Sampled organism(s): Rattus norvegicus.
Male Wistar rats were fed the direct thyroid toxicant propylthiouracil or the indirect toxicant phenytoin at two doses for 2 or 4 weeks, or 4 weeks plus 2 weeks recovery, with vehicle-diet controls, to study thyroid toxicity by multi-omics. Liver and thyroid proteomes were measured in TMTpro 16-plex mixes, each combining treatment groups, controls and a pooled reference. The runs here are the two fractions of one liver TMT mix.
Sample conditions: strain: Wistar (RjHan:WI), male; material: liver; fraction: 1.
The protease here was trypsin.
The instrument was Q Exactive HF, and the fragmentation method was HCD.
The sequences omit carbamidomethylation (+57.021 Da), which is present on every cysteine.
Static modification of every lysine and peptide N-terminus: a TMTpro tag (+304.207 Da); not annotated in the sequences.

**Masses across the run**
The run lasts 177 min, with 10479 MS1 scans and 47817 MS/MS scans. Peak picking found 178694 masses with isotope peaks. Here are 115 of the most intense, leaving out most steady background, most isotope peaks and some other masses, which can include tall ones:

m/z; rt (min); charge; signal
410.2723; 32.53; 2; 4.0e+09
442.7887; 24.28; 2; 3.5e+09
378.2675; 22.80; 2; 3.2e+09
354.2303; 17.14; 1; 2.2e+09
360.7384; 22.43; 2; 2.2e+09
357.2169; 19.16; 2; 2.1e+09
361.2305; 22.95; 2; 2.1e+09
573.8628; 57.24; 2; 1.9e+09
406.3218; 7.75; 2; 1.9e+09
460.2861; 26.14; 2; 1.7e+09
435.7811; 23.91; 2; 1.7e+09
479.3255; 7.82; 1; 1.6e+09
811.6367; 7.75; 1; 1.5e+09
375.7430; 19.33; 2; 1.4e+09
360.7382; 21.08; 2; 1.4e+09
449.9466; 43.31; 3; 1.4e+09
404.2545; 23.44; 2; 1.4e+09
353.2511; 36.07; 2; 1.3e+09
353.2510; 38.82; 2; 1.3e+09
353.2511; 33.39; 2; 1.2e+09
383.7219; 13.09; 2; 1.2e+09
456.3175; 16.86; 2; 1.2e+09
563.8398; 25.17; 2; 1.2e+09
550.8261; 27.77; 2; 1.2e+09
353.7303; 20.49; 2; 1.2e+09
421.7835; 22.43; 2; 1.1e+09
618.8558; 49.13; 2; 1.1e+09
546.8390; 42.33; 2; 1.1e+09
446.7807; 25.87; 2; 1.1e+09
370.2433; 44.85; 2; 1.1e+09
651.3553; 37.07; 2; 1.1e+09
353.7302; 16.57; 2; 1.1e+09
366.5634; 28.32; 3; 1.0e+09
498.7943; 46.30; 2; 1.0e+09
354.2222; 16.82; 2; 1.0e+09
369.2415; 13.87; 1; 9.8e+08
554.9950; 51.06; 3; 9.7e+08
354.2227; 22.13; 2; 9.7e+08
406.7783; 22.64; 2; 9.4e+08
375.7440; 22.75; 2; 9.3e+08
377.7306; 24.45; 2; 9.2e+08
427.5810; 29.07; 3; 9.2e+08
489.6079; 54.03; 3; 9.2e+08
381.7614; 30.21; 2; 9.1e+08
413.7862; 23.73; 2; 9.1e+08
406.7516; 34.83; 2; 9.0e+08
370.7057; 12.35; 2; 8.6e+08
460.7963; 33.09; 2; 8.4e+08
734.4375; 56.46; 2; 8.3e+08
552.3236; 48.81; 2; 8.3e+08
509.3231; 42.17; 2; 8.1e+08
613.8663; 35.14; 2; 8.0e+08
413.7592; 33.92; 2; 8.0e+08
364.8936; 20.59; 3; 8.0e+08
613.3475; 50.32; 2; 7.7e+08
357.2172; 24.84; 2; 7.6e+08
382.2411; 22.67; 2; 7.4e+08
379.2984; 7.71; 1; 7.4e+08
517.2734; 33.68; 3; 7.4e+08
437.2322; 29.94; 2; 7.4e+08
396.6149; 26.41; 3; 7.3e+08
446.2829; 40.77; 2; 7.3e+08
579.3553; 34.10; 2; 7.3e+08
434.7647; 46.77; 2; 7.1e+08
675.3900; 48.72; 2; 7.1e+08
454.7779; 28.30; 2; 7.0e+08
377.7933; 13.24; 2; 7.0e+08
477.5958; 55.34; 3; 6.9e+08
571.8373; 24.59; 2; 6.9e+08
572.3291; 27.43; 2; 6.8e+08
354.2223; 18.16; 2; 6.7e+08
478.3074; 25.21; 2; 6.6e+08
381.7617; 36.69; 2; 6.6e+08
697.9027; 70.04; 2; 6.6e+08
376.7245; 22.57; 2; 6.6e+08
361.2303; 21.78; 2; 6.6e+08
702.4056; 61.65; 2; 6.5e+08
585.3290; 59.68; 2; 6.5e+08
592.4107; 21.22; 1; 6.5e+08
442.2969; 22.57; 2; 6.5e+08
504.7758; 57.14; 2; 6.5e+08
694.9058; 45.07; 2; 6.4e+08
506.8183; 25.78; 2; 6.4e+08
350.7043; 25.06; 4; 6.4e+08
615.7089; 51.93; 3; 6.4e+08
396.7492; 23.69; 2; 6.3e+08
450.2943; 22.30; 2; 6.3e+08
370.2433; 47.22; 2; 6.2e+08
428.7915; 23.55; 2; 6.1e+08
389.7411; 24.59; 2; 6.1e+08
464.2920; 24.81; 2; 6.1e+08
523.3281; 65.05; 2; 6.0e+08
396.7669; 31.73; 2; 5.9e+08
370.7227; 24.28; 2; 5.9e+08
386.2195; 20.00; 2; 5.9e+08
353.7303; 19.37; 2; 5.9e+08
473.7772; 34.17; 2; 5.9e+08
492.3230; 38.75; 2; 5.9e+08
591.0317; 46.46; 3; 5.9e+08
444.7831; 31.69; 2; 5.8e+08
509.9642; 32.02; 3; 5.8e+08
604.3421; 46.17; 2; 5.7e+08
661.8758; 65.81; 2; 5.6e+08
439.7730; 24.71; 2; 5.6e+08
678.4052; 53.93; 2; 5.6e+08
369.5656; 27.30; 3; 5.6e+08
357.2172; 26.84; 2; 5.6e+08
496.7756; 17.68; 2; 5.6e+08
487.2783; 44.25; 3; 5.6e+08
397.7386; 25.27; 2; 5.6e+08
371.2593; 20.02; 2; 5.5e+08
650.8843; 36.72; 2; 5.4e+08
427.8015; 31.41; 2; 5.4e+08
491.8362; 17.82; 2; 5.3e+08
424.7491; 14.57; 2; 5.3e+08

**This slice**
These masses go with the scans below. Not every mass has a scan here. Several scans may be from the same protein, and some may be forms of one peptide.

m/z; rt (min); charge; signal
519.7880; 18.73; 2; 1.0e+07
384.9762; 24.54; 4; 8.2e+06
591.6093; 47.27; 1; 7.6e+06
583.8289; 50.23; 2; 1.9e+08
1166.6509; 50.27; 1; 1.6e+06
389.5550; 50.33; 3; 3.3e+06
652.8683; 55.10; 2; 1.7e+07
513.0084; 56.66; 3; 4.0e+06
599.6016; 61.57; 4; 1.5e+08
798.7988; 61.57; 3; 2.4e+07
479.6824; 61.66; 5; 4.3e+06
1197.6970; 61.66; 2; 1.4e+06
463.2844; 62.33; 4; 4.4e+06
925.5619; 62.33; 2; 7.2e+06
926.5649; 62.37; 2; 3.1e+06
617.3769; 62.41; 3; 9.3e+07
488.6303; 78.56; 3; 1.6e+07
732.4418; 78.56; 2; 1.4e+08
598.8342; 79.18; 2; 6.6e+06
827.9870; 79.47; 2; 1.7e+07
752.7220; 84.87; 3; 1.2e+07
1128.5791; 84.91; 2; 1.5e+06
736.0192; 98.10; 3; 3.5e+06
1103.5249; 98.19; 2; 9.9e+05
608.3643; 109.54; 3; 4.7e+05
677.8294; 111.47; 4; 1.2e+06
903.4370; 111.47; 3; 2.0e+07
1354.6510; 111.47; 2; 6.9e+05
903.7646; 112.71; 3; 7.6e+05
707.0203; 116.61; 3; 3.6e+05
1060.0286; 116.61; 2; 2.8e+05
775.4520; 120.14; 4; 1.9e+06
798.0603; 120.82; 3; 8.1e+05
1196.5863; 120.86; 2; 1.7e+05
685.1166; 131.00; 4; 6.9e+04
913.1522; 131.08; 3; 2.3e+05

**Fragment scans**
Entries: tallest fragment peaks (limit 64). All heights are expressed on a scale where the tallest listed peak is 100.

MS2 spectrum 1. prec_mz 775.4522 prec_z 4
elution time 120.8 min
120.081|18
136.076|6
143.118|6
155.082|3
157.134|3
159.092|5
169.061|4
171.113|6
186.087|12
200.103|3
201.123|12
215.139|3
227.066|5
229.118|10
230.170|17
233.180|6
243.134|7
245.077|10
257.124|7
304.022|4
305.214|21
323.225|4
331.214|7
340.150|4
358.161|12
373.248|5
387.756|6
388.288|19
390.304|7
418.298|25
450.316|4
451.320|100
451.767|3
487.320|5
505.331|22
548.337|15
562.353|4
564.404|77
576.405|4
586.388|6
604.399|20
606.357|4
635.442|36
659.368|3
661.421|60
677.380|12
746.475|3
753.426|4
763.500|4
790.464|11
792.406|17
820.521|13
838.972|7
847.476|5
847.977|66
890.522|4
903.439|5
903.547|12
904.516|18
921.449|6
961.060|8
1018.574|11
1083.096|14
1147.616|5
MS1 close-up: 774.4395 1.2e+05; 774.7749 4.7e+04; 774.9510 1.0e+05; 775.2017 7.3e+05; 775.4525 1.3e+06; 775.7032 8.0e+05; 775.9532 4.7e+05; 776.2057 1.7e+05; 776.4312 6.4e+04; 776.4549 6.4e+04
Peak labels: {"y1": 451.320, "y2": 564.404, "y3": 635.442, "y4": 763.500, "y5": 820.521, "b1": 418.298, "b2": 505.331, "b3": 604.399, "b4": 661.421, "b6": 903.547, "b7": 1018.574, "b8": 1147.616, "b9^2": 790.464, "b10^2": 847.977, "b11^2": 904.516, "b12^2": 961.060, "b14^2": 1083.096, "y4-17": 746.475, "b2-18": 487.320, "b3-18": 586.388, "b10-18^2": 838.972, "a1": 390.304, "a3": 576.405, "internal GL-28": 143.118, "internal GL": 171.113, "internal GQ": 186.087, "internal QA": 200.103, "internal DL-28": 201.123, "internal LE-28": 215.139, "internal ED-18": 227.066, "internal DL": 229.118, "internal LE": 243.134, "internal ED": 245.077, "internal GQA": 257.124, "internal LED-18": 340.150, "internal LED": 358.161, "internal KD": 548.337, "internal EK": 562.353, "internal DEK-18": 659.368, "internal DEK": 677.380, "internal DEKD": 792.406, "tag ion": 305.214}
Possible sequences: {"LSVGLEDEKDLLEDLGQALK picked at isotope +1": "99%"}
Protein: Cystathionine gamma-lyase (Cth, P18757)

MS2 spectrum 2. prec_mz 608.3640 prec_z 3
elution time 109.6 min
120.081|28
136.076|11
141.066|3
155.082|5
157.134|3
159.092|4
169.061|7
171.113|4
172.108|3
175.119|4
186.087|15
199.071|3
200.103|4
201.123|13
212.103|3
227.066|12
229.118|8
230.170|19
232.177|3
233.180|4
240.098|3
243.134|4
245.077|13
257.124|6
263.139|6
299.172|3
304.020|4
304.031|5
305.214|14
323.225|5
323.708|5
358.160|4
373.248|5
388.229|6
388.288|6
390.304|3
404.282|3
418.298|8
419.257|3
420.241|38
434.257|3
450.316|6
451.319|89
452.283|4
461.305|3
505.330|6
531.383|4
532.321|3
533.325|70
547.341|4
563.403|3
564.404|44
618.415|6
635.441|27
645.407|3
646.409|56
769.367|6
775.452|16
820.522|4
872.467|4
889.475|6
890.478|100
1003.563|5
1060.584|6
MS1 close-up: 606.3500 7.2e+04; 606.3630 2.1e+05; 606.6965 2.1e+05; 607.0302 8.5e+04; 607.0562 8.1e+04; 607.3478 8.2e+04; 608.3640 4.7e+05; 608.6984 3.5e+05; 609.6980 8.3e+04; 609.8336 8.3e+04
Peak labels: {"y1": 451.319, "y2": 564.404, "y3": 635.441, "y5": 820.522, "b1": 420.241, "b2": 533.325, "b3": 646.409, "b4": 775.452, "b5": 890.478, "b6": 1003.563, "b7": 1060.584, "b5-18": 872.467, "a2": 505.330, "a3": 618.415, "internal LG": 171.113, "internal QA-28": 172.108, "internal GQ": 186.087, "internal QA": 200.103, "internal DL-28": 201.123, "internal ED-18": 227.066, "internal DL": 229.118, "internal LE": 243.134, "internal ED": 245.077, "internal GQA": 257.124, "internal LGQ": 299.172, "internal LED": 358.160, "tag ion": 305.214}
Possible sequences: {"DLLEDLGQALK": "99%"}
Protein: Cystathionine gamma-lyase (Cth, P18757)

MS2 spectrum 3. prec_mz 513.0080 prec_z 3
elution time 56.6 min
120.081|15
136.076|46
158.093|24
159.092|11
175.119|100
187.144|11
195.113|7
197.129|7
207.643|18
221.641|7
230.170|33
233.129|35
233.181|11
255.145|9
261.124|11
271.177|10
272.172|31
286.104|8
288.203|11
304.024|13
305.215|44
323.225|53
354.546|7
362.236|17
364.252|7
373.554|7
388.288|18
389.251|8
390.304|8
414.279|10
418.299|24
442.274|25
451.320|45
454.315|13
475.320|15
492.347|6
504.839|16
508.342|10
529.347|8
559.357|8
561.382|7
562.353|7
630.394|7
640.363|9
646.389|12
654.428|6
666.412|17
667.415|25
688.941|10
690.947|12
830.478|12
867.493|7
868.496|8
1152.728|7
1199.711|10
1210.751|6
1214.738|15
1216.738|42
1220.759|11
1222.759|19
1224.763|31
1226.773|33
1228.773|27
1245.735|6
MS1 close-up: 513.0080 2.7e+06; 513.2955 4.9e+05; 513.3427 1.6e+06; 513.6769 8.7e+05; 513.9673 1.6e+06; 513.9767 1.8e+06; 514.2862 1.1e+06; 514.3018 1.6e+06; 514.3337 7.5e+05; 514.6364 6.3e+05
Peak labels: {"y1": 175.119, "y2": 288.203, "y4": 529.347, "y5": 630.394, "b1": 362.236, "b2": 475.320, "b3^2": 454.315, "b4^2": 504.839, "b5^2": 561.382, "y1-17": 158.093, "y2-17": 271.177, "tag ion": 305.215}
Possible sequences: {"GLKTLQIR": "99%"}
Protein: Cystathionine gamma-lyase (Cth, P18757)

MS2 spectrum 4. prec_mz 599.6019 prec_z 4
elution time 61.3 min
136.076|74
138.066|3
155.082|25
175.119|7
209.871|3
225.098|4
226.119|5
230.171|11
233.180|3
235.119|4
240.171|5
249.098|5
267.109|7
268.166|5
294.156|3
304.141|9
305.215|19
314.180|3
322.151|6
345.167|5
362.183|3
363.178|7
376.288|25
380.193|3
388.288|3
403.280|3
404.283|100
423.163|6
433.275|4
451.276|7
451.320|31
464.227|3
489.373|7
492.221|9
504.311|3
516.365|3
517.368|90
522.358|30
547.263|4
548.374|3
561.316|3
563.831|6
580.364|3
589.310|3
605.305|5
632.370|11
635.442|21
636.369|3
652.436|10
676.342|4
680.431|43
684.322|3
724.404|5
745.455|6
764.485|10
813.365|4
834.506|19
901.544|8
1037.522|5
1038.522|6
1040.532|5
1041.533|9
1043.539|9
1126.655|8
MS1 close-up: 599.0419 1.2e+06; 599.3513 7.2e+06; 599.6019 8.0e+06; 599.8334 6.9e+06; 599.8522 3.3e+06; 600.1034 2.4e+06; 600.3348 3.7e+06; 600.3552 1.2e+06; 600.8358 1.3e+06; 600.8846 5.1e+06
Peak labels: {"y1": 451.320, "y2": 522.358, "y3": 635.442, "y4": 764.485, "y5": 901.544, "y5^2": 451.276, "y7": 1126.655, "y7^2": 563.831, "y10^2": 724.404, "b1": 404.283, "b2": 517.368, "b3": 680.431, "b5": 834.506, "a1": 376.288, "a2": 489.373, "a3": 652.436, "internal PG": 155.082, "internal SH": 225.098, "internal PQ": 226.119, "internal HP": 235.119, "internal HE-18": 249.098, "internal HE": 267.109, "internal PGL": 268.166, "internal PSH-18": 304.141, "internal PSH": 322.151, "internal HEL-18": 362.183, "internal HPQ": 363.178, "internal HEL": 380.193, "internal PQHE": 492.221, "internal PSHPQ": 547.263, "internal PGLPSH": 589.310, "internal PQHEL": 605.305, "internal PQHELA": 676.342, "internal PSHPQH": 684.322, "immonium Y": 136.076, "tag ion": 305.215}
Possible sequences: {"VIYPGLPSHPQHELAK picked at isotope +1": "99%"}
Protein: Cystathionine gamma-lyase (Cth, P18757)

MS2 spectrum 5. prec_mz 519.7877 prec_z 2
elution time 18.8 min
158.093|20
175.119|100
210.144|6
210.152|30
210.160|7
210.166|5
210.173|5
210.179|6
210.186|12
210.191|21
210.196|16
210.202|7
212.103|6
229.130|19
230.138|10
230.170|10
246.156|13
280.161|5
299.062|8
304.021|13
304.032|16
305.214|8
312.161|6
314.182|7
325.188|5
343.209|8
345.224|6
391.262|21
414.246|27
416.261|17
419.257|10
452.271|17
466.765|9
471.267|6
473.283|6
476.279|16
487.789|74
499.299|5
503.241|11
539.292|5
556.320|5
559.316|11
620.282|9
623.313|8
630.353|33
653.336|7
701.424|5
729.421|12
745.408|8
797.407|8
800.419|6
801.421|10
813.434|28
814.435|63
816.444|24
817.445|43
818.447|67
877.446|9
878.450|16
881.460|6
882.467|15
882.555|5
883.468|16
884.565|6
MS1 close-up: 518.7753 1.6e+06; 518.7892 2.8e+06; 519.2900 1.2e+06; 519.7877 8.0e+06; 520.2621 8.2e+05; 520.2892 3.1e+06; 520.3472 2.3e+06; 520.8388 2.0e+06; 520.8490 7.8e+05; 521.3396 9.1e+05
Peak labels: {"y1": 175.119, "y2": 246.156, "y3": 345.224, "y4": 416.261, "b1": 419.257, "b2": 476.279, "b3": 623.313, "y1-17": 158.093, "y2-17": 229.130, "y5-64": 499.299, "y6-64": 556.320, "b3-64": 559.316, "b4-64": 630.353, "b5-64": 729.421, "a1": 391.262, "precursor-64^2": 487.789, "tag ion": 305.214}
Possible sequences: {"NGM[Oxidation]AVAR": "99%"}
Protein: Cystathionine gamma-lyase (Cth, P18757)

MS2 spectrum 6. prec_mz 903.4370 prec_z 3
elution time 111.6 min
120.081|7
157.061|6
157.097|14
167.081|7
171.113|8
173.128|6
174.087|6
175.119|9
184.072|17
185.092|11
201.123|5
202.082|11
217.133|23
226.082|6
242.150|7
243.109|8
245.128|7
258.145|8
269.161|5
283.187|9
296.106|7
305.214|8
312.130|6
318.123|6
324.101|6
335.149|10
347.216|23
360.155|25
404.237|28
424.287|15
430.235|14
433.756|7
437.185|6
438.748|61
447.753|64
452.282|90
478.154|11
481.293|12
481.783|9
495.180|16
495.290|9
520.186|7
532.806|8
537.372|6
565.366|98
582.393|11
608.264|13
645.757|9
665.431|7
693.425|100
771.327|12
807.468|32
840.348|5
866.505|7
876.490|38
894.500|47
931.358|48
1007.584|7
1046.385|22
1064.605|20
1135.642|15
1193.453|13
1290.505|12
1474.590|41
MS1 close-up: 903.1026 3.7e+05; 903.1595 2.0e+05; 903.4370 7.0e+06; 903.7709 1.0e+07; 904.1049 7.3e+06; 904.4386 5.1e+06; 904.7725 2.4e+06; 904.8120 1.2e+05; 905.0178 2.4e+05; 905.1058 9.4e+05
Peak labels: {"y1": 175.119, "y2": 335.149, "y3": 495.180, "y4": 608.264, "y5": 771.327, "y6": 931.358, "y7": 1046.385, "y8": 1193.453, "y9": 1290.505, "y9^2": 645.757, "y11": 1474.590, "b1": 452.282, "b2": 565.366, "b3": 693.425, "b4": 807.468, "b5": 894.500, "b6": 1007.584, "b7": 1064.605, "b8": 1135.642, "y2-17": 318.123, "y3-17": 478.154, "b5-18": 876.490, "a1": 424.287, "a2": 537.372, "a3": 665.431, "a5": 866.505, "internal PS-28": 157.097, "internal PS-18": 167.081, "internal LG": 171.113, "internal SL-28": 173.128, "internal NS-28": 174.087, "internal NS-18": 184.072, "internal PS": 185.092, "internal SL": 201.123, "internal NS": 202.082, "internal PF-28": 217.133, "internal LQ": 242.150, "internal QN": 243.109, "internal PF": 245.128, "internal SLG": 258.145, "internal CY-28": 296.106, "internal CY": 324.101, "internal PFD": 360.155, "internal CYL": 437.185, "internal PFDC": 520.186, "immonium F": 120.081, "tag ion": 305.214}
Possible sequences: {"FLQNSLGAVPSPFDCYLCCR": "99%"}
Protein: Cystathionine gamma-lyase (Cth, P18757)

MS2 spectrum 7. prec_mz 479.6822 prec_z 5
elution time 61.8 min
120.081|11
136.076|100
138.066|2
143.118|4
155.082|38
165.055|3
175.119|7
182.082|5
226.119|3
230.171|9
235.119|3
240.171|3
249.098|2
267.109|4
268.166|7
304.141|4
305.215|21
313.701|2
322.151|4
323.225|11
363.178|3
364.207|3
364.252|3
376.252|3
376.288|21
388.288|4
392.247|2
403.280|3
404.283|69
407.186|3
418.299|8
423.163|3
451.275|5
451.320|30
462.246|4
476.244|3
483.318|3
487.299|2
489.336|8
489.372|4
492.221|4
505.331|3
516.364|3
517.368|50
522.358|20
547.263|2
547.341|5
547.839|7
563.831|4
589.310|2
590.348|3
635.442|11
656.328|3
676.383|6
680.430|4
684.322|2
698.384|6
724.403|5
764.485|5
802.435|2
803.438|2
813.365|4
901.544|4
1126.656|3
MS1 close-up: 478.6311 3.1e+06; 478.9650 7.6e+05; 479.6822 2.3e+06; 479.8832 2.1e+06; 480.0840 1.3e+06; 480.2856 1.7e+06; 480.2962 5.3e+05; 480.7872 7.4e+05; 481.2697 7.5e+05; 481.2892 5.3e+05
Peak labels: {"y1": 451.320, "y2": 522.358, "y3": 635.442, "y4": 764.485, "y5": 901.544, "y5^2": 451.275, "y7": 1126.656, "y7^2": 563.831, "y10^2": 724.403, "b1": 404.283, "b2": 517.368, "b3": 680.430, "y2-17": 505.331, "a1": 376.288, "a2": 489.372, "internal PG": 155.082, "internal PQ": 226.119, "internal HP": 235.119, "internal HE-18": 249.098, "internal HE": 267.109, "internal PGL": 268.166, "internal PSH-18": 304.141, "internal PSH": 322.151, "internal HPQ": 363.178, "internal PQHE": 492.221, "internal PSHPQ": 547.263, "internal PGLPSH": 589.310, "internal PSHPQH": 684.322, "immonium Y": 136.076, "tag ion": 305.215}
Possible sequences: {"VIYPGLPSHPQHELAK": "99%"}
Protein: Cystathionine gamma-lyase (Cth, P18757)

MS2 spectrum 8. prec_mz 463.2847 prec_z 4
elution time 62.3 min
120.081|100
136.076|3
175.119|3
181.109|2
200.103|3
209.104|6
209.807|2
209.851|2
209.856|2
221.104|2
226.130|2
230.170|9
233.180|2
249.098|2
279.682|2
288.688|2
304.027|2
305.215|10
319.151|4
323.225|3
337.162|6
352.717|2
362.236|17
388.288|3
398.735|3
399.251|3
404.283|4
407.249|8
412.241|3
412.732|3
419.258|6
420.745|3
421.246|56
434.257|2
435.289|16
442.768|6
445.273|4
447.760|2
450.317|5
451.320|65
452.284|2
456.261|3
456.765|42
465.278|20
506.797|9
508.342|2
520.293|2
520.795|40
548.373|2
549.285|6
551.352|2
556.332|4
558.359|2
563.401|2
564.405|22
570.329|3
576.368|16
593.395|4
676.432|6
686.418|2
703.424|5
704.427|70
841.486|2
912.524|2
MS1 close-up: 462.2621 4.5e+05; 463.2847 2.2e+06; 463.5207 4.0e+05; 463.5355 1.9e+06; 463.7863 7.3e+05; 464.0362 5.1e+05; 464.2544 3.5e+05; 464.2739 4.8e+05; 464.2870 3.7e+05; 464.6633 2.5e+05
Peak labels: {"y1": 451.320, "y2": 564.405, "b1": 362.236, "b3": 576.368, "b4": 704.427, "b5": 841.486, "b5^2": 421.246, "b6": 912.524, "b6^2": 456.765, "b7^2": 520.795, "b8^2": 570.329, "b2-18": 445.273, "b3-18": 558.359, "b4-18": 686.418, "b5-18^2": 412.241, "b5-17^2": 412.732, "b6-18^2": 447.760, "a2": 435.289, "a3": 548.373, "a4": 676.432, "internal HA-28": 181.109, "internal AQ": 200.103, "internal HA": 209.104, "internal QHA": 337.162, "immonium F": 120.081, "tag ion": 305.215}
Possible sequences: {"GTLQHAQVFLK": "99%"}
Protein: Cystathionine gamma-lyase (Cth, P18757)

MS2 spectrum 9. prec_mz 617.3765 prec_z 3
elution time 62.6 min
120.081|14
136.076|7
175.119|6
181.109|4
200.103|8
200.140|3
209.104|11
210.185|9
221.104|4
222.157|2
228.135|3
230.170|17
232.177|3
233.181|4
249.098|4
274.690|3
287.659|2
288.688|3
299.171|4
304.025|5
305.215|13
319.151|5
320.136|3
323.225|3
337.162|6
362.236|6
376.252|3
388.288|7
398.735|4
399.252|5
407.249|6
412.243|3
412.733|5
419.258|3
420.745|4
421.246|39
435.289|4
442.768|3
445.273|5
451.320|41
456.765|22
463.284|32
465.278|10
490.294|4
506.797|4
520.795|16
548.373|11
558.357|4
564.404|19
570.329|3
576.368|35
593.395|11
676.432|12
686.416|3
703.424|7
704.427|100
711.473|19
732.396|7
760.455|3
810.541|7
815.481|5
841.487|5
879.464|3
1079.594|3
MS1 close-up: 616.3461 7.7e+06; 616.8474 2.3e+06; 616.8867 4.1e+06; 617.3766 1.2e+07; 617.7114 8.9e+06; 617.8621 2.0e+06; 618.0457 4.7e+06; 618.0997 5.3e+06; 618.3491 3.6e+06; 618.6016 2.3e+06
The same neutral mass as scan 8, at another charge and at about the same time. The peaks in common include that scan's b4, b5, b5^2, b6^2, b7^2, b8^2, y1 and y2.
Peak labels: {"y1": 451.320, "y2": 564.404, "y3": 711.473, "y4": 810.541, "b1": 362.236, "b2": 463.284, "b3": 576.368, "b4": 704.427, "b5": 841.487, "b5^2": 421.246, "b6^2": 456.765, "b7^2": 520.795, "b8^2": 570.329, "b2-18": 445.273, "b3-18": 558.357, "b4-18": 686.416, "b5-18^2": 412.243, "b5-17^2": 412.733, "a2": 435.289, "a3": 548.373, "a4": 676.432, "internal HA-28": 181.109, "internal AQ": 200.103, "internal QV-28": 200.140, "internal HA": 209.104, "internal QV": 228.135, "internal AQV": 299.171, "internal QHA": 337.162, "immonium F": 120.081, "tag ion": 305.215}
Possible sequences: {"GTLQHAQVFLK": "99%"}
Protein: Cystathionine gamma-lyase (Cth, P18757)

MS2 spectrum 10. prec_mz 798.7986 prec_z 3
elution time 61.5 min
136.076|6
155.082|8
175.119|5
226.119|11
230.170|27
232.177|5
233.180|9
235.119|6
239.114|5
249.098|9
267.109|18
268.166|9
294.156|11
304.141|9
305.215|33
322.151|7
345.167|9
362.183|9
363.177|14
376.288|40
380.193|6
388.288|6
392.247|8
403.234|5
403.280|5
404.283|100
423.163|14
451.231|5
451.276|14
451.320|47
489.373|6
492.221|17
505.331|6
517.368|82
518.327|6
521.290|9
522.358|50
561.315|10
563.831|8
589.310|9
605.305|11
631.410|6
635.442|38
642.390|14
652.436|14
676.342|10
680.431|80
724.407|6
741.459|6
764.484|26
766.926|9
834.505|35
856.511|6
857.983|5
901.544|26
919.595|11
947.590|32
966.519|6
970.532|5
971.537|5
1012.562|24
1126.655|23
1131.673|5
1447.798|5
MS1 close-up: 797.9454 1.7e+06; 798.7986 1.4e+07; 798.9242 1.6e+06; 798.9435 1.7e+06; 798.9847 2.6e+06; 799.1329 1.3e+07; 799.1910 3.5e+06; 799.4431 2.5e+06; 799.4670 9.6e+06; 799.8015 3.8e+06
The same neutral mass as scan 7, at another charge and at about the same time. The peaks in common include that scan's y2, y3, y4, y5, y5^2, y7, y7^2 and y10^2.
Peak labels: {"y1": 451.320, "y2": 522.358, "y3": 635.442, "y4": 764.484, "y5": 901.544, "y5^2": 451.276, "y7": 1126.655, "y7^2": 563.831, "y10": 1447.798, "y10^2": 724.407, "y13^2": 857.983, "b1": 404.283, "b2": 517.368, "b3": 680.431, "b5": 834.505, "b6": 947.590, "b8": 1131.673, "y2-17": 505.331, "a1": 376.288, "a2": 489.373, "a3": 652.436, "a6": 919.595, "internal PG": 155.082, "internal PQ": 226.119, "internal HP": 235.119, "internal HE-28": 239.114, "internal HE-18": 249.098, "internal HE": 267.109, "internal PGL": 268.166, "internal PSH-18": 304.141, "internal PSH": 322.151, "internal HEL-18": 362.183, "internal HPQ": 363.177, "internal HEL": 380.193, "internal HELA": 451.231, "internal PQHE": 492.221, "internal PGLPSH": 589.310, "internal PQHEL": 605.305, "internal PQHELA": 676.342, "immonium Y": 136.076, "tag ion": 305.215}
Possible sequences: {"VIYPGLPSHPQHELAK": "99%"}
Protein: Cystathionine gamma-lyase (Cth, P18757)

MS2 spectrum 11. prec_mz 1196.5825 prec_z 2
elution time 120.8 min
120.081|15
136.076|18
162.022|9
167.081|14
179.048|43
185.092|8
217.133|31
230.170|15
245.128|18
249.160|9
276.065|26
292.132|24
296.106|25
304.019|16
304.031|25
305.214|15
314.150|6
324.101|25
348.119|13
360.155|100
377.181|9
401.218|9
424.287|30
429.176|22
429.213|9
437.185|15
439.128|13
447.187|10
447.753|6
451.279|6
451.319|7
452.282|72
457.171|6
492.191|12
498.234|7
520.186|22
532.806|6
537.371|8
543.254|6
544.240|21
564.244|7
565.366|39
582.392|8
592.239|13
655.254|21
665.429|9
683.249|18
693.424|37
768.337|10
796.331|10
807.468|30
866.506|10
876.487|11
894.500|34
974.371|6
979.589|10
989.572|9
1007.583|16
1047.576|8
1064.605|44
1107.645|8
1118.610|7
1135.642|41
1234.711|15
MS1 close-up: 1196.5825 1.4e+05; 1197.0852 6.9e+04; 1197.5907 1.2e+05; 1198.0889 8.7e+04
Relative to scan 6, this peptide measures about 316.14 Da lighter. The peaks in common include that scan's b1, b2, b3, b4, b5, b6, b7 and b8. Shifted by that mass: scan 6's y4 to 292.132 (y2 here), y9 to 974.371 (y7 here).
Peak labels: {"y1": 179.048, "y2": 292.132, "y7": 974.371, "b1": 452.282, "b2": 565.366, "b3": 693.424, "b4": 807.468, "b5": 894.500, "b6": 1007.583, "b7": 1064.605, "b8": 1135.642, "b9": 1234.711, "y3-18": 437.185, "b5-18": 876.487, "b6-18": 989.572, "b7-17": 1047.576, "b8-17": 1118.610, "a1": 424.287, "a2": 537.371, "a3": 665.429, "a5": 866.506, "a6": 979.589, "a8": 1107.645, "internal PS-18": 167.081, "internal PS": 185.092, "internal PF-28": 217.133, "internal PF": 245.128, "internal DC": 276.065, "internal CY-28": 296.106, "internal CY": 324.101, "internal PFD": 360.155, "internal PSPF": 429.213, "internal DCY": 439.128, "internal SPFD": 447.187, "internal PFDC": 520.186, "internal PSPFD": 544.240, "internal PFDCY": 683.249, "internal PFDCYL": 796.331, "immonium F": 120.081, "immonium Y": 136.076, "tag ion": 305.214}
Possible sequences: {"FLQNSLGAVPSPFDCYLC": "99%"}
Protein: Cystathionine gamma-lyase (Cth, P18757)

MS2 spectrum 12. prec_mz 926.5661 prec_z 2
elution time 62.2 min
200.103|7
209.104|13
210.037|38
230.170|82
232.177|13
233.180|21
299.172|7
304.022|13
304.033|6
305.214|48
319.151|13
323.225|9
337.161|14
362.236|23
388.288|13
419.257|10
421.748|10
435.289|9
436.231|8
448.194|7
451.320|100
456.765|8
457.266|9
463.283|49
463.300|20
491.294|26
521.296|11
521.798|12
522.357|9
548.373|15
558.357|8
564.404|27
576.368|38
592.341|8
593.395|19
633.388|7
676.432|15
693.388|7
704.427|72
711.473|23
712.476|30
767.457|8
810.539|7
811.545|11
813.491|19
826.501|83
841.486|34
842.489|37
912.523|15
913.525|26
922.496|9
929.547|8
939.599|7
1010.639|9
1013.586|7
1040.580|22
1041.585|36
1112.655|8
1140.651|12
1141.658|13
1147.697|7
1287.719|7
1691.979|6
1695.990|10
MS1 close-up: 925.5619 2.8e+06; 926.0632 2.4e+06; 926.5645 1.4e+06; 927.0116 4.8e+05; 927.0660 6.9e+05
Peak labels: {"y1": 451.320, "y2": 564.404, "y3": 711.473, "y4": 810.539, "b1": 362.236, "b2": 463.283, "b3": 576.368, "b4": 704.427, "b5": 841.486, "b6": 912.523, "b6^2": 456.765, "b7": 1040.580, "b3-18": 558.357, "a2": 435.289, "a3": 548.373, "a4": 676.432, "a5": 813.491, "internal AQV": 299.172, "internal QHA": 337.161, "internal HAQV": 436.231, "tag ion": 305.214, "b6^2+i": 457.266, "y3+i": 712.476, "y4+i": 811.545, "b5+i": 842.489, "b6+i": 913.525, "b7+i": 1041.585}
Possible sequences: {"GTLQHAQVFLK picked at isotope +2": "98%"}
Protein: Cystathionine gamma-lyase (Cth, P18757)

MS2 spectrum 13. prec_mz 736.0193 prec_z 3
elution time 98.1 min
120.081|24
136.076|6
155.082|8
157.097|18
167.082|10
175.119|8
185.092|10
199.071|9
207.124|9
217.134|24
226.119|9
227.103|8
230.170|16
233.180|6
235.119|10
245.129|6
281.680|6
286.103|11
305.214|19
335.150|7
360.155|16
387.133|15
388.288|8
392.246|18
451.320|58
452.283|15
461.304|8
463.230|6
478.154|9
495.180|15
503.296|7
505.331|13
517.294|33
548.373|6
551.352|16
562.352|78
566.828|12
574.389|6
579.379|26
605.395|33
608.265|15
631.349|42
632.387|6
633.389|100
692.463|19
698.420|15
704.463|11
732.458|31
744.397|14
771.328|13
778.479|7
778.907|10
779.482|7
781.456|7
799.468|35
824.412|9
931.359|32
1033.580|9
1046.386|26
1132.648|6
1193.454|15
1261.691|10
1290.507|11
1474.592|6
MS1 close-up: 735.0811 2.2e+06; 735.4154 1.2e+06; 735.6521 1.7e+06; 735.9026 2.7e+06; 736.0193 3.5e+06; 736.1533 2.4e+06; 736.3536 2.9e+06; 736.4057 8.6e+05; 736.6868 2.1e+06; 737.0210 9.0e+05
Against scan 6, the neutral mass is about 502.25 Da lighter. The peaks in common include that scan's y3, y4, y5, y6, y7, y8, y9 and y11. Shifted by that mass: that scan's b5 to 392.246 (b1 here), b6 to 505.331 (b2 here), b7 to 562.352 (b3 here), b8 to 633.389 (b4 here).
Peak labels: {"y1": 175.119, "y2": 335.150, "y3": 495.180, "y4": 608.265, "y5": 771.328, "y6": 931.359, "y7": 1046.386, "y8": 1193.454, "y9": 1290.507, "y11": 1474.592, "b1": 392.246, "b2": 505.331, "b3": 562.352, "b4": 633.389, "b5": 732.458, "y3-17": 478.154, "a4": 605.395, "a5": 704.463, "internal PFD": 360.155, "immonium F": 120.081, "immonium Y": 136.076, "tag ion": 305.214}
Possible sequences: {"SLGAVPSPFDCYLCCR": "99%"}
Protein: Cystathionine gamma-lyase (Cth, P18757)

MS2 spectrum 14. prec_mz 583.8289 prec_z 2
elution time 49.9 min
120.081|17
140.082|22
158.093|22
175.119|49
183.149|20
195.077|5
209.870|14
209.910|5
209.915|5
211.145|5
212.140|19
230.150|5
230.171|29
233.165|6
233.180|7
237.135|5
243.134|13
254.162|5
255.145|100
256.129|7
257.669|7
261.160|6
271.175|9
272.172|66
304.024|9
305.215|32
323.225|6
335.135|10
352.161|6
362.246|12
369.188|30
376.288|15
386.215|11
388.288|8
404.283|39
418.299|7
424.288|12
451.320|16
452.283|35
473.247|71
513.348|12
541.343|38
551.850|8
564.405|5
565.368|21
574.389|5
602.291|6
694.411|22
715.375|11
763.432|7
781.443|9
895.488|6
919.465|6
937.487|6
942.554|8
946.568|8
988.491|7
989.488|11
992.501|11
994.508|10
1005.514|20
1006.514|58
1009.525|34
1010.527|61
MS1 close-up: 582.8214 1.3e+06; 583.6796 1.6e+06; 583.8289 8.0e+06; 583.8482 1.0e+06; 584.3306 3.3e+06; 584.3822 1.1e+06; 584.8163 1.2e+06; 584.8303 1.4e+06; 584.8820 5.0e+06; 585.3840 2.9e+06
Peak labels: {"y1": 175.119, "y2": 272.172, "y3": 386.215, "y4": 473.247, "y5": 602.291, "y6": 715.375, "b1": 452.283, "b2": 565.368, "b3": 694.411, "b4": 781.443, "b5": 895.488, "y1-17": 158.093, "y2-18": 254.162, "y2-17": 255.145, "y3-17": 369.188, "b4-18": 763.432, "a1": 424.288, "internal LE": 243.134, "immonium F": 120.081, "tag ion": 305.215}
Possible sequences: {"FLESNPR": "99%"}
Protein: Cystathionine gamma-lyase (Cth, P18757)

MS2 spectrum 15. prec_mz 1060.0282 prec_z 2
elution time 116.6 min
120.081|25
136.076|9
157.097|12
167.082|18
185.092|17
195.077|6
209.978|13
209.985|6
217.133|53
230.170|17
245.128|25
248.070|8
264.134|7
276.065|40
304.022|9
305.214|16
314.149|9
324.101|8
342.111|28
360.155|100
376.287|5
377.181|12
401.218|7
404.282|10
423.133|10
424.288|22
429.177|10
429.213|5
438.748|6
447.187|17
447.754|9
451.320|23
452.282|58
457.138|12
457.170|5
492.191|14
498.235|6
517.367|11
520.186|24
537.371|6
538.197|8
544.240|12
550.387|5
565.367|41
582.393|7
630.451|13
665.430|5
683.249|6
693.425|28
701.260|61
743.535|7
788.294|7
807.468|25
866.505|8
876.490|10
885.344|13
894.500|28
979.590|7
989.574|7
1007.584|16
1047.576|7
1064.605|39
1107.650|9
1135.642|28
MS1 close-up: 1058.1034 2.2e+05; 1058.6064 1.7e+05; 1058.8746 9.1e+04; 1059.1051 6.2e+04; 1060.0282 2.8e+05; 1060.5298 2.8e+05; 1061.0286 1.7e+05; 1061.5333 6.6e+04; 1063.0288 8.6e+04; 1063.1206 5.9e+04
Compared with scan 11, the neutral mass is about 273.11 Da lighter. Shared peaks include that scan's b1, b2, b3, b4, b5, b6, b7 and b8. Shifted by that mass: scan 11's y7 to 701.260 (y5 here).
Peak labels: {"y2": 342.111, "y3": 457.138, "y5": 701.260, "y6": 788.294, "y7": 885.344, "b1": 452.282, "b2": 565.367, "b3": 693.425, "b4": 807.468, "b5": 894.500, "b6": 1007.584, "b7": 1064.605, "b8": 1135.642, "y2-18": 324.101, "y5-18": 683.249, "b5-18": 876.490, "b6-18": 989.574, "b7-17": 1047.576, "a1": 424.288, "a2": 537.371, "a3": 665.430, "a5": 866.505, "a6": 979.590, "a8": 1107.650, "internal PS-28": 157.097, "internal PS-18": 167.082, "internal PS": 185.092, "internal PF-28": 217.133, "internal PF": 245.128, "internal DC-28": 248.070, "internal DC": 276.065, "internal PFD": 360.155, "internal FDC": 423.133, "internal PSPF": 429.213, "internal SPFD": 447.187, "internal PFDC": 520.186, "internal PSPFD": 544.240, "immonium F": 120.081, "immonium Y": 136.076, "tag ion": 305.214}
Possible sequences: {"FLQNSLGAVPSPFDCY": "99%"}
Protein: Cystathionine gamma-lyase (Cth, P18757)

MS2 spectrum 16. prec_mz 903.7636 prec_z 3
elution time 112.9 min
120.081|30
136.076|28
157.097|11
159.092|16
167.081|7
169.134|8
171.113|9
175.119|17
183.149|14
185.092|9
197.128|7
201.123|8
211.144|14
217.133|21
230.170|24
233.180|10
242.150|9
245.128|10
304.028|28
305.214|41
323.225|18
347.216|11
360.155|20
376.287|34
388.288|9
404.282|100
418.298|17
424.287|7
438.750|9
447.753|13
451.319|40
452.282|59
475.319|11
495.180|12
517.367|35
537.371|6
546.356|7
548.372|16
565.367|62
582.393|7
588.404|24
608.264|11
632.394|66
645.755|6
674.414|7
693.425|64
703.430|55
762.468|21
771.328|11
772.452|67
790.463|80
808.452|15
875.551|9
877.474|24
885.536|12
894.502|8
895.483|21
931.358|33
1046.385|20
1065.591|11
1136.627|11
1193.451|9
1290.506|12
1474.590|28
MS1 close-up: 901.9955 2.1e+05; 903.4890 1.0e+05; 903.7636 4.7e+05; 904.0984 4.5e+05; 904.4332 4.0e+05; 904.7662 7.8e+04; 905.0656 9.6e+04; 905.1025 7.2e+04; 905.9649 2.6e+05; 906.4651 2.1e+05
Compared with scan 6, the neutral mass is about 0.98 Da heavier. Recurring here: that scan's y4, y5, y6, y7, y8, y9, y9^2 and y11. Shifted by that mass: that scan's b4 to 808.452, b5 to 895.483, b7 to 1065.591, b8 to 1136.627.
Peak labels: {"y1": 175.119, "y3": 495.180, "y4": 608.264, "y5": 771.328, "y6": 931.358, "y7": 1046.385, "y8": 1193.451, "y9": 1290.506, "y9^2": 645.755, "y11": 1474.590, "b1": 452.282, "b2": 565.367, "b3": 693.425, "b4": 808.452, "b5": 895.483, "b7": 1065.591, "b8": 1136.627, "b5-18": 877.474, "a1": 424.287, "a2": 537.371, "internal LGA": 242.150, "internal PFD": 360.155, "immonium F": 120.081, "immonium Y": 136.076, "tag ion": 305.214}
Possible sequences: {"FLQN[Deamidated]SLGAVPSPFDCYLCCR": "99%"}
Protein: Cystathionine gamma-lyase (Cth, P18757)

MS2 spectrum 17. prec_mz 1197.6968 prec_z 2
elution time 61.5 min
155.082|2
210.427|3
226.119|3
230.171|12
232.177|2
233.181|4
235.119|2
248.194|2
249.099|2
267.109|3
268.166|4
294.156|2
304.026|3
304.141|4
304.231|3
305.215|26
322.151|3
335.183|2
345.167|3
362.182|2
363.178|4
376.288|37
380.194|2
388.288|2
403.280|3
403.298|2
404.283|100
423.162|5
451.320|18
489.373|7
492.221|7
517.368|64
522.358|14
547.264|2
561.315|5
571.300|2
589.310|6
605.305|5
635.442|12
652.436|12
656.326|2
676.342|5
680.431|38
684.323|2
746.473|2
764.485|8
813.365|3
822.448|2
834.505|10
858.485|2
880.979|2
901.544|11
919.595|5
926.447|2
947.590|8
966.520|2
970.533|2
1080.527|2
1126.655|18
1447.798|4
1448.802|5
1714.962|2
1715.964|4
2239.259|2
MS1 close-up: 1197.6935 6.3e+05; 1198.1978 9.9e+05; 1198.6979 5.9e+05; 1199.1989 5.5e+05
The same neutral mass as scan 7, at another charge and at about the same time. The peaks in common include that scan's b2, b3, y1, y2, y3, y4, y5 and y7.
Peak labels: {"y1": 451.320, "y2": 522.358, "y3": 635.442, "y4": 764.485, "y5": 901.544, "y7": 1126.655, "y10": 1447.798, "y13": 1714.962, "b1": 404.283, "b2": 517.368, "b3": 680.431, "b5": 834.505, "b6": 947.590, "y4-18": 746.473, "a1": 376.288, "a2": 489.373, "a3": 652.436, "a6": 919.595, "internal PG": 155.082, "internal PQ": 226.119, "internal HP": 235.119, "internal HE-18": 249.099, "internal HE": 267.109, "internal PGL": 268.166, "internal PSH-18": 304.141, "internal PSH": 322.151, "internal HEL-18": 362.182, "internal HPQ": 363.178, "internal HEL": 380.194, "internal PQHE": 492.221, "internal PSHPQ": 547.264, "internal PGLPSH": 589.310, "internal PQHEL": 605.305, "internal PQHELA": 676.342, "internal PSHPQH": 684.323, "tag ion": 305.215, "y10+i": 1448.802, "y13+i": 1715.964}
Possible sequences: {"VIYPGLPSHPQHELAK": "99%"}
Protein: Cystathionine gamma-lyase (Cth, P18757)

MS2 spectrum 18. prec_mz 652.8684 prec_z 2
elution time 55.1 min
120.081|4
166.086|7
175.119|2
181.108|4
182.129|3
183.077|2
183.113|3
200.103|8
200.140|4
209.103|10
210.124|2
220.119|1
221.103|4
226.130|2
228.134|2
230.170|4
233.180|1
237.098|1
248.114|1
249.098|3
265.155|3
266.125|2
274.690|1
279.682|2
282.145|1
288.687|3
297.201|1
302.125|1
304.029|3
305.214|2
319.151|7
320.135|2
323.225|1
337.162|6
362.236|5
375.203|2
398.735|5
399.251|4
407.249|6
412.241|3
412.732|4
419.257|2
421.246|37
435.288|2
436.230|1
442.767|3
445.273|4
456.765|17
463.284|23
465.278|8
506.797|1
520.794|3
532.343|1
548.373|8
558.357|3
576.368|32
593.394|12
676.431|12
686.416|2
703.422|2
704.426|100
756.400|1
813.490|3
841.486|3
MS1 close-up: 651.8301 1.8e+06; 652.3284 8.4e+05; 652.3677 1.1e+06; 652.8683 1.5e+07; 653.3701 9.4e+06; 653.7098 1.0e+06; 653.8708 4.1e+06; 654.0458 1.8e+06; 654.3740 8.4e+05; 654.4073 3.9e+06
Against scan 9, this peptide measures about 545.39 Da lighter. The peaks in common include that scan's b1, b2, b3, b4, b5, b5^2, b6^2 and b7^2. Moved by the same mass: that scan's y3 to 166.086 (y1 here), y4 to 265.155 (y2 here).
Peak labels: {"y1": 166.086, "y2": 265.155, "b1": 362.236, "b2": 463.284, "b3": 576.368, "b4": 704.426, "b5": 841.486, "b5^2": 421.246, "b6^2": 456.765, "b7^2": 520.794, "y3-18": 375.203, "b2-18": 445.273, "b3-18": 558.357, "b4-18": 686.416, "b5-18^2": 412.241, "b5-17^2": 412.732, "a2": 435.288, "a3": 548.373, "a4": 676.431, "a5": 813.490, "internal HA-28": 181.108, "internal AQ": 200.103, "internal QV-28": 200.140, "internal HA": 209.103, "internal QV": 228.134, "internal QH": 266.125, "internal QHA": 337.162, "internal HAQV": 436.230, "immonium F": 120.081, "tag ion": 305.214}
Possible sequences: {"GTLQHAQVF": "99%"}
Protein: Cystathionine gamma-lyase (Cth, P18757)

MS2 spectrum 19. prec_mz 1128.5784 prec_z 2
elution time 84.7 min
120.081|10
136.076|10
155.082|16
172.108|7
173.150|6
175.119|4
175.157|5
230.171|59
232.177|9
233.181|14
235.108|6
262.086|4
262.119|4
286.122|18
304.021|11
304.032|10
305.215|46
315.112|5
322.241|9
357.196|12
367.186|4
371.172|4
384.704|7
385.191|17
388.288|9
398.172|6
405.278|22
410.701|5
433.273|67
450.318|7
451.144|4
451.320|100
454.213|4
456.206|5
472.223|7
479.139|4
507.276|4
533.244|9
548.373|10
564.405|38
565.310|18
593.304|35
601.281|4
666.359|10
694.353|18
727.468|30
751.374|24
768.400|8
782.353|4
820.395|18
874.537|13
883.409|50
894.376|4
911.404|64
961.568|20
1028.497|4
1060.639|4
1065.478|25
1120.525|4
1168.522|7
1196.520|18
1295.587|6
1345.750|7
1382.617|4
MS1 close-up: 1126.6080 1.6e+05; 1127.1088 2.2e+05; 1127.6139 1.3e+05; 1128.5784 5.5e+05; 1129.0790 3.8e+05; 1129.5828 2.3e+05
Peak labels: {"y1": 451.320, "y2": 564.405, "y3": 727.468, "y4": 874.537, "y5": 961.568, "y6": 1060.639, "y9": 1345.750, "b1": 433.273, "b2": 593.304, "b3": 694.353, "b4": 751.374, "b5": 911.404, "b7": 1065.478, "b8": 1196.520, "b9": 1295.587, "b10": 1382.617, "b5-17": 894.376, "a1": 405.278, "a2": 565.310, "a3": 666.359, "a5": 883.409, "a8": 1168.522, "internal PG": 155.082, "internal SF": 235.108, "internal CT": 262.086, "internal PGM": 286.122, "internal GCP": 315.112, "internal PGMV": 385.191, "internal SFY": 398.172, "internal PGMVS": 472.223, "internal CTGC": 479.139, "immonium F": 120.081, "immonium Y": 136.076, "tag ion": 305.215}
Possible sequences: {"QCTGCPGMVSFYIK": "99%"}
Protein: Cystathionine gamma-lyase (Cth, P18757)

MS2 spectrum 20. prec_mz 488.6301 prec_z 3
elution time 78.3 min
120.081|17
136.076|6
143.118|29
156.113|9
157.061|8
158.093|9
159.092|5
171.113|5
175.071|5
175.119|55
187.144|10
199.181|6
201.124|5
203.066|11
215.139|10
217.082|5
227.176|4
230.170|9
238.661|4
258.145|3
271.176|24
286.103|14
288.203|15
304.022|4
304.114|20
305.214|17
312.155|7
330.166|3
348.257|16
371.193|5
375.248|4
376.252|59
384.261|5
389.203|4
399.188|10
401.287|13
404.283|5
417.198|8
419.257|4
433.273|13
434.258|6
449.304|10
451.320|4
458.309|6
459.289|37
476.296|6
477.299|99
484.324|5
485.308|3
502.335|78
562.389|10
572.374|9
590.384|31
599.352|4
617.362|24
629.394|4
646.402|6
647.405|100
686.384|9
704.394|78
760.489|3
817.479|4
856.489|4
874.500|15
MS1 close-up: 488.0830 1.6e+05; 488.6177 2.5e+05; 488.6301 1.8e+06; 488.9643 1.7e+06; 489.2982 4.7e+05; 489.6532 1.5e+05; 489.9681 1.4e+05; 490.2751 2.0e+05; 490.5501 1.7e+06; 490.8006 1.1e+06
Peak labels: {"y1": 175.119, "y2": 288.203, "y3": 401.287, "y4": 502.335, "y5": 617.362, "y6": 704.394, "y7": 817.479, "y8": 874.500, "b1": 376.252, "b2": 477.299, "b3": 590.384, "b4": 647.405, "b5": 760.489, "y1-17": 158.093, "y2-17": 271.176, "y3-17": 384.261, "y4-18": 484.324, "y4-17": 485.308, "y5-18": 599.352, "y6-18": 686.384, "y8-18": 856.489, "b2-18": 459.289, "b3-18": 572.374, "b4-18": 629.394, "a1": 348.257, "a2": 449.304, "a3": 562.389, "internal LG-28": 143.118, "internal LG": 171.113, "internal SD-28": 175.071, "internal TL-28": 187.144, "internal LI-28": 199.181, "internal IS": 201.124, "internal SD": 203.066, "internal TL": 215.139, "internal DT": 217.082, "internal LI": 227.176, "internal GIS": 258.145, "internal SDT-18": 286.103, "internal SDT": 304.114, "internal DTL-18": 312.155, "internal DTL": 330.166, "internal ISDT": 417.198, "tag ion": 305.214}
Possible sequences: {"ATLGISDTLIR": "99%"}
Protein: Cystathionine gamma-lyase (Cth, P18757)

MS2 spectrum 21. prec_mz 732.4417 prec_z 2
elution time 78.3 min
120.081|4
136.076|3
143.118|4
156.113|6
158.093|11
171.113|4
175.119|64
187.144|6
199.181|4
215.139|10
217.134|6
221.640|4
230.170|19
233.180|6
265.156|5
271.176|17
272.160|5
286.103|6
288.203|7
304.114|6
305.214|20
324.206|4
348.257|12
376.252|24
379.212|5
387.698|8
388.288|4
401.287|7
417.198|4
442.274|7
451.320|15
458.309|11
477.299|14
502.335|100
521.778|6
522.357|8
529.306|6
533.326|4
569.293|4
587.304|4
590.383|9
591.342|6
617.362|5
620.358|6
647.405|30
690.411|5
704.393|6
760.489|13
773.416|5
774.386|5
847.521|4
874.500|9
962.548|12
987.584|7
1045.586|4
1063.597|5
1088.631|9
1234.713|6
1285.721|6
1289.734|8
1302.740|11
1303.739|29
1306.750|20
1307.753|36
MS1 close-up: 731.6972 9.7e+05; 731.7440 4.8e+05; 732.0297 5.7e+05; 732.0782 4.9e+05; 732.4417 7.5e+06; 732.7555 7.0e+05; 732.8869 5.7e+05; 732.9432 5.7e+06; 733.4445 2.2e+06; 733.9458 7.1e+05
Same neutral mass as scan 20, in a different charge state and at about the same time. The peaks in common include scan 20's b5, y1, y2, y3, y4, y5, y6 and y8.
Peak labels: {"y1": 175.119, "y2": 288.203, "y3": 401.287, "y4": 502.335, "y5": 617.362, "y6": 704.393, "y8": 874.500, "y9": 987.584, "y10": 1088.631, "b1": 376.252, "b2": 477.299, "b3": 590.383, "b4": 647.405, "b5": 760.489, "b6": 847.521, "b7": 962.548, "b8": 1063.597, "y1-17": 158.093, "y2-17": 271.176, "b8-18": 1045.586, "a1": 348.257, "internal LG-28": 143.118, "internal LG": 171.113, "internal TL-28": 187.144, "internal TL": 215.139, "internal TLG": 272.160, "internal SDT-18": 286.103, "internal SDT": 304.114, "internal ISDT": 417.198, "tag ion": 305.214}
Possible sequences: {"ATLGISDTLIR": "99%"}
Protein: Cystathionine gamma-lyase (Cth, P18757)

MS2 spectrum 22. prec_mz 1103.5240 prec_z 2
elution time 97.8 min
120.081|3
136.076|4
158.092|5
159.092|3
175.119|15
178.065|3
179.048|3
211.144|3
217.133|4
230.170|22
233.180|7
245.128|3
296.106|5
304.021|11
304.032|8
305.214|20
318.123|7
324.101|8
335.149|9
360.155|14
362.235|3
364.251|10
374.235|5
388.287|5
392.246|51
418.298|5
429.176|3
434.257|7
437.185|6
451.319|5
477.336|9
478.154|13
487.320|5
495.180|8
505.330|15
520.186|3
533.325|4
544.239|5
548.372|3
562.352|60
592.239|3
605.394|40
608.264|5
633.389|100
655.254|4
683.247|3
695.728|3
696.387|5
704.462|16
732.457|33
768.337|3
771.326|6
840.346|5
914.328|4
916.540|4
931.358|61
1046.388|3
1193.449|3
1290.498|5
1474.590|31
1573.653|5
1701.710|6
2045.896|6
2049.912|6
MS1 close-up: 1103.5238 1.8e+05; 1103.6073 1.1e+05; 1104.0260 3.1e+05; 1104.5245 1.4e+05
The same neutral mass as scan 13, at another charge and at about the same time. The peaks in common include that scan's y3, y4, y5, y6, y7, y8, y9 and y11.
Peak labels: {"y1": 175.119, "y2": 335.149, "y3": 495.180, "y4": 608.264, "y5": 771.326, "y6": 931.358, "y7": 1046.388, "y8": 1193.449, "y9": 1290.498, "y11": 1474.590, "y12": 1573.653, "y14": 1701.710, "b1": 392.246, "b2": 505.330, "b3": 562.352, "b4": 633.389, "b5": 732.457, "b7": 916.540, "y1-17": 158.092, "y2-17": 318.123, "y3-17": 478.154, "y6-17": 914.328, "b2-18": 487.320, "a1": 364.251, "a2": 477.336, "a4": 605.394, "a5": 704.462, "internal PF-28": 217.133, "internal PF": 245.128, "internal CY-28": 296.106, "internal CY": 324.101, "internal PFD": 360.155, "internal CYL": 437.185, "internal PFDC": 520.186, "internal PSPFD": 544.239, "internal PFDCY": 683.247, "immonium F": 120.081, "immonium Y": 136.076, "tag ion": 305.214}
Possible sequences: {"SLGAVPSPFDCYLCCR": "99%"}
Protein: Cystathionine gamma-lyase (Cth, P18757)

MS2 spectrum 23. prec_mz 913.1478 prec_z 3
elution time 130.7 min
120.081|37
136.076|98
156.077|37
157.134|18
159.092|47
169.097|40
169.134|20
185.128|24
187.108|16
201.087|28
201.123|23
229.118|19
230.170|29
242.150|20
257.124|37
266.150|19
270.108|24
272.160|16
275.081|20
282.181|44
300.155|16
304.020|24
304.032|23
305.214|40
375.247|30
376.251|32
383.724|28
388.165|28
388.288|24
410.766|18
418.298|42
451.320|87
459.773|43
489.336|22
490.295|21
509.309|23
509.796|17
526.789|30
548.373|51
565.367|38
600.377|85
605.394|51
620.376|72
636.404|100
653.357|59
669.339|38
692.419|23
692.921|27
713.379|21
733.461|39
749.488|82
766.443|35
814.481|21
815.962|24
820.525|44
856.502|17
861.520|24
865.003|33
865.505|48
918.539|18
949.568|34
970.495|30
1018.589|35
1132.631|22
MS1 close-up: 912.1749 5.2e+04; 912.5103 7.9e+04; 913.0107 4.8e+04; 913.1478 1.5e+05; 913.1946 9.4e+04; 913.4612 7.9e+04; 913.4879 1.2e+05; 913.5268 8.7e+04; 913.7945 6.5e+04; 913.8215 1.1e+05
Peak labels: {"y1": 156.077, "y2": 257.124, "y3": 388.165, "y6": 669.339, "b1": 418.298, "b2": 565.367, "b3": 636.404, "b4": 749.488, "b5": 820.525, "b6": 949.568, "b7-18": 1018.589, "internal SLA": 272.160, "internal LPA": 282.181, "immonium F": 120.081, "immonium Y": 136.076, "tag ion": 305.214}
Possible sequences: {"LFALAESLGGYESLAELPAIMTH": "90%"}
Protein: Cystathionine gamma-lyase (Cth, P18757)

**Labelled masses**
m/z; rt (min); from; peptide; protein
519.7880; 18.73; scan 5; NGM[Oxidation]AVAR; Cth
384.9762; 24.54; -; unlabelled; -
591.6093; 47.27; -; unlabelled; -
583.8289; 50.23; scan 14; FLESNPR; Cth
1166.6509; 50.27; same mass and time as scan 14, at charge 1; FLESNPR; Cth
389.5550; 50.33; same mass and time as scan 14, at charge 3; FLESNPR; Cth
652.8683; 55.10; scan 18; GTLQHAQVF; Cth
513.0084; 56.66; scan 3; GLKTLQIR; Cth
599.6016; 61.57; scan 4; VIYPGLPSHPQHELAK picked at isotope +1; Cth
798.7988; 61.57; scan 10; VIYPGLPSHPQHELAK; Cth
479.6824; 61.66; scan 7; VIYPGLPSHPQHELAK; Cth
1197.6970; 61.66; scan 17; VIYPGLPSHPQHELAK; Cth
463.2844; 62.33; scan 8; GTLQHAQVFLK; Cth
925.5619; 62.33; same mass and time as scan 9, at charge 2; GTLQHAQVFLK; Cth
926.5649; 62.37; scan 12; GTLQHAQVFLK picked at isotope +2; Cth
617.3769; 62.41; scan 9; GTLQHAQVFLK; Cth
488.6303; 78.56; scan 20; ATLGISDTLIR; Cth
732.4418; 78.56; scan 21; ATLGISDTLIR; Cth
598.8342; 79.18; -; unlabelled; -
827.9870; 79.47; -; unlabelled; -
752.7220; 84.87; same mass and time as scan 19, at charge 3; QCTGCPGMVSFYIK; Cth
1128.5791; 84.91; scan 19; QCTGCPGMVSFYIK; Cth
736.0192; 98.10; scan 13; SLGAVPSPFDCYLCCR; Cth
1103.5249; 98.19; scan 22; SLGAVPSPFDCYLCCR; Cth
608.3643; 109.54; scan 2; DLLEDLGQALK; Cth
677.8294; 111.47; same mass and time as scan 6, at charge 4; FLQNSLGAVPSPFDCYLCCR; Cth
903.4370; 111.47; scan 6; FLQNSLGAVPSPFDCYLCCR; Cth
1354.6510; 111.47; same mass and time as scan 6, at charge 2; FLQNSLGAVPSPFDCYLCCR; Cth
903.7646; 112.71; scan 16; FLQN[Deamidated]SLGAVPSPFDCYLCCR; Cth
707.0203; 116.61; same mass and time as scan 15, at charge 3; FLQNSLGAVPSPFDCY; Cth
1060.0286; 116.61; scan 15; FLQNSLGAVPSPFDCY; Cth
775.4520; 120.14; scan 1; LSVGLEDEKDLLEDLGQALK picked at isotope +1; Cth
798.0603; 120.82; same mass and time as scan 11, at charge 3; FLQNSLGAVPSPFDCYLC; Cth
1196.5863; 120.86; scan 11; FLQNSLGAVPSPFDCYLC; Cth
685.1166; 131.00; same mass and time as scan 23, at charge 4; LFALAESLGGYESLAELPAIMTH; Cth
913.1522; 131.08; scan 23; LFALAESLGGYESLAELPAIMTH; Cth

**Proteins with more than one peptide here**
- Scans 1, 2, 3, 4, 5, 6, 7, 8, 9, 10, 11, 12, 13, 14, 15, 16, 17, 18, 19, 20, 21, 22 and 23: 15 peptides of Cystathionine gamma-lyase (Cth, P18757). These scans cover residues 237-264, 271-284, 288-303, 305-329, 333-355 and 364-394 of its 398 residues.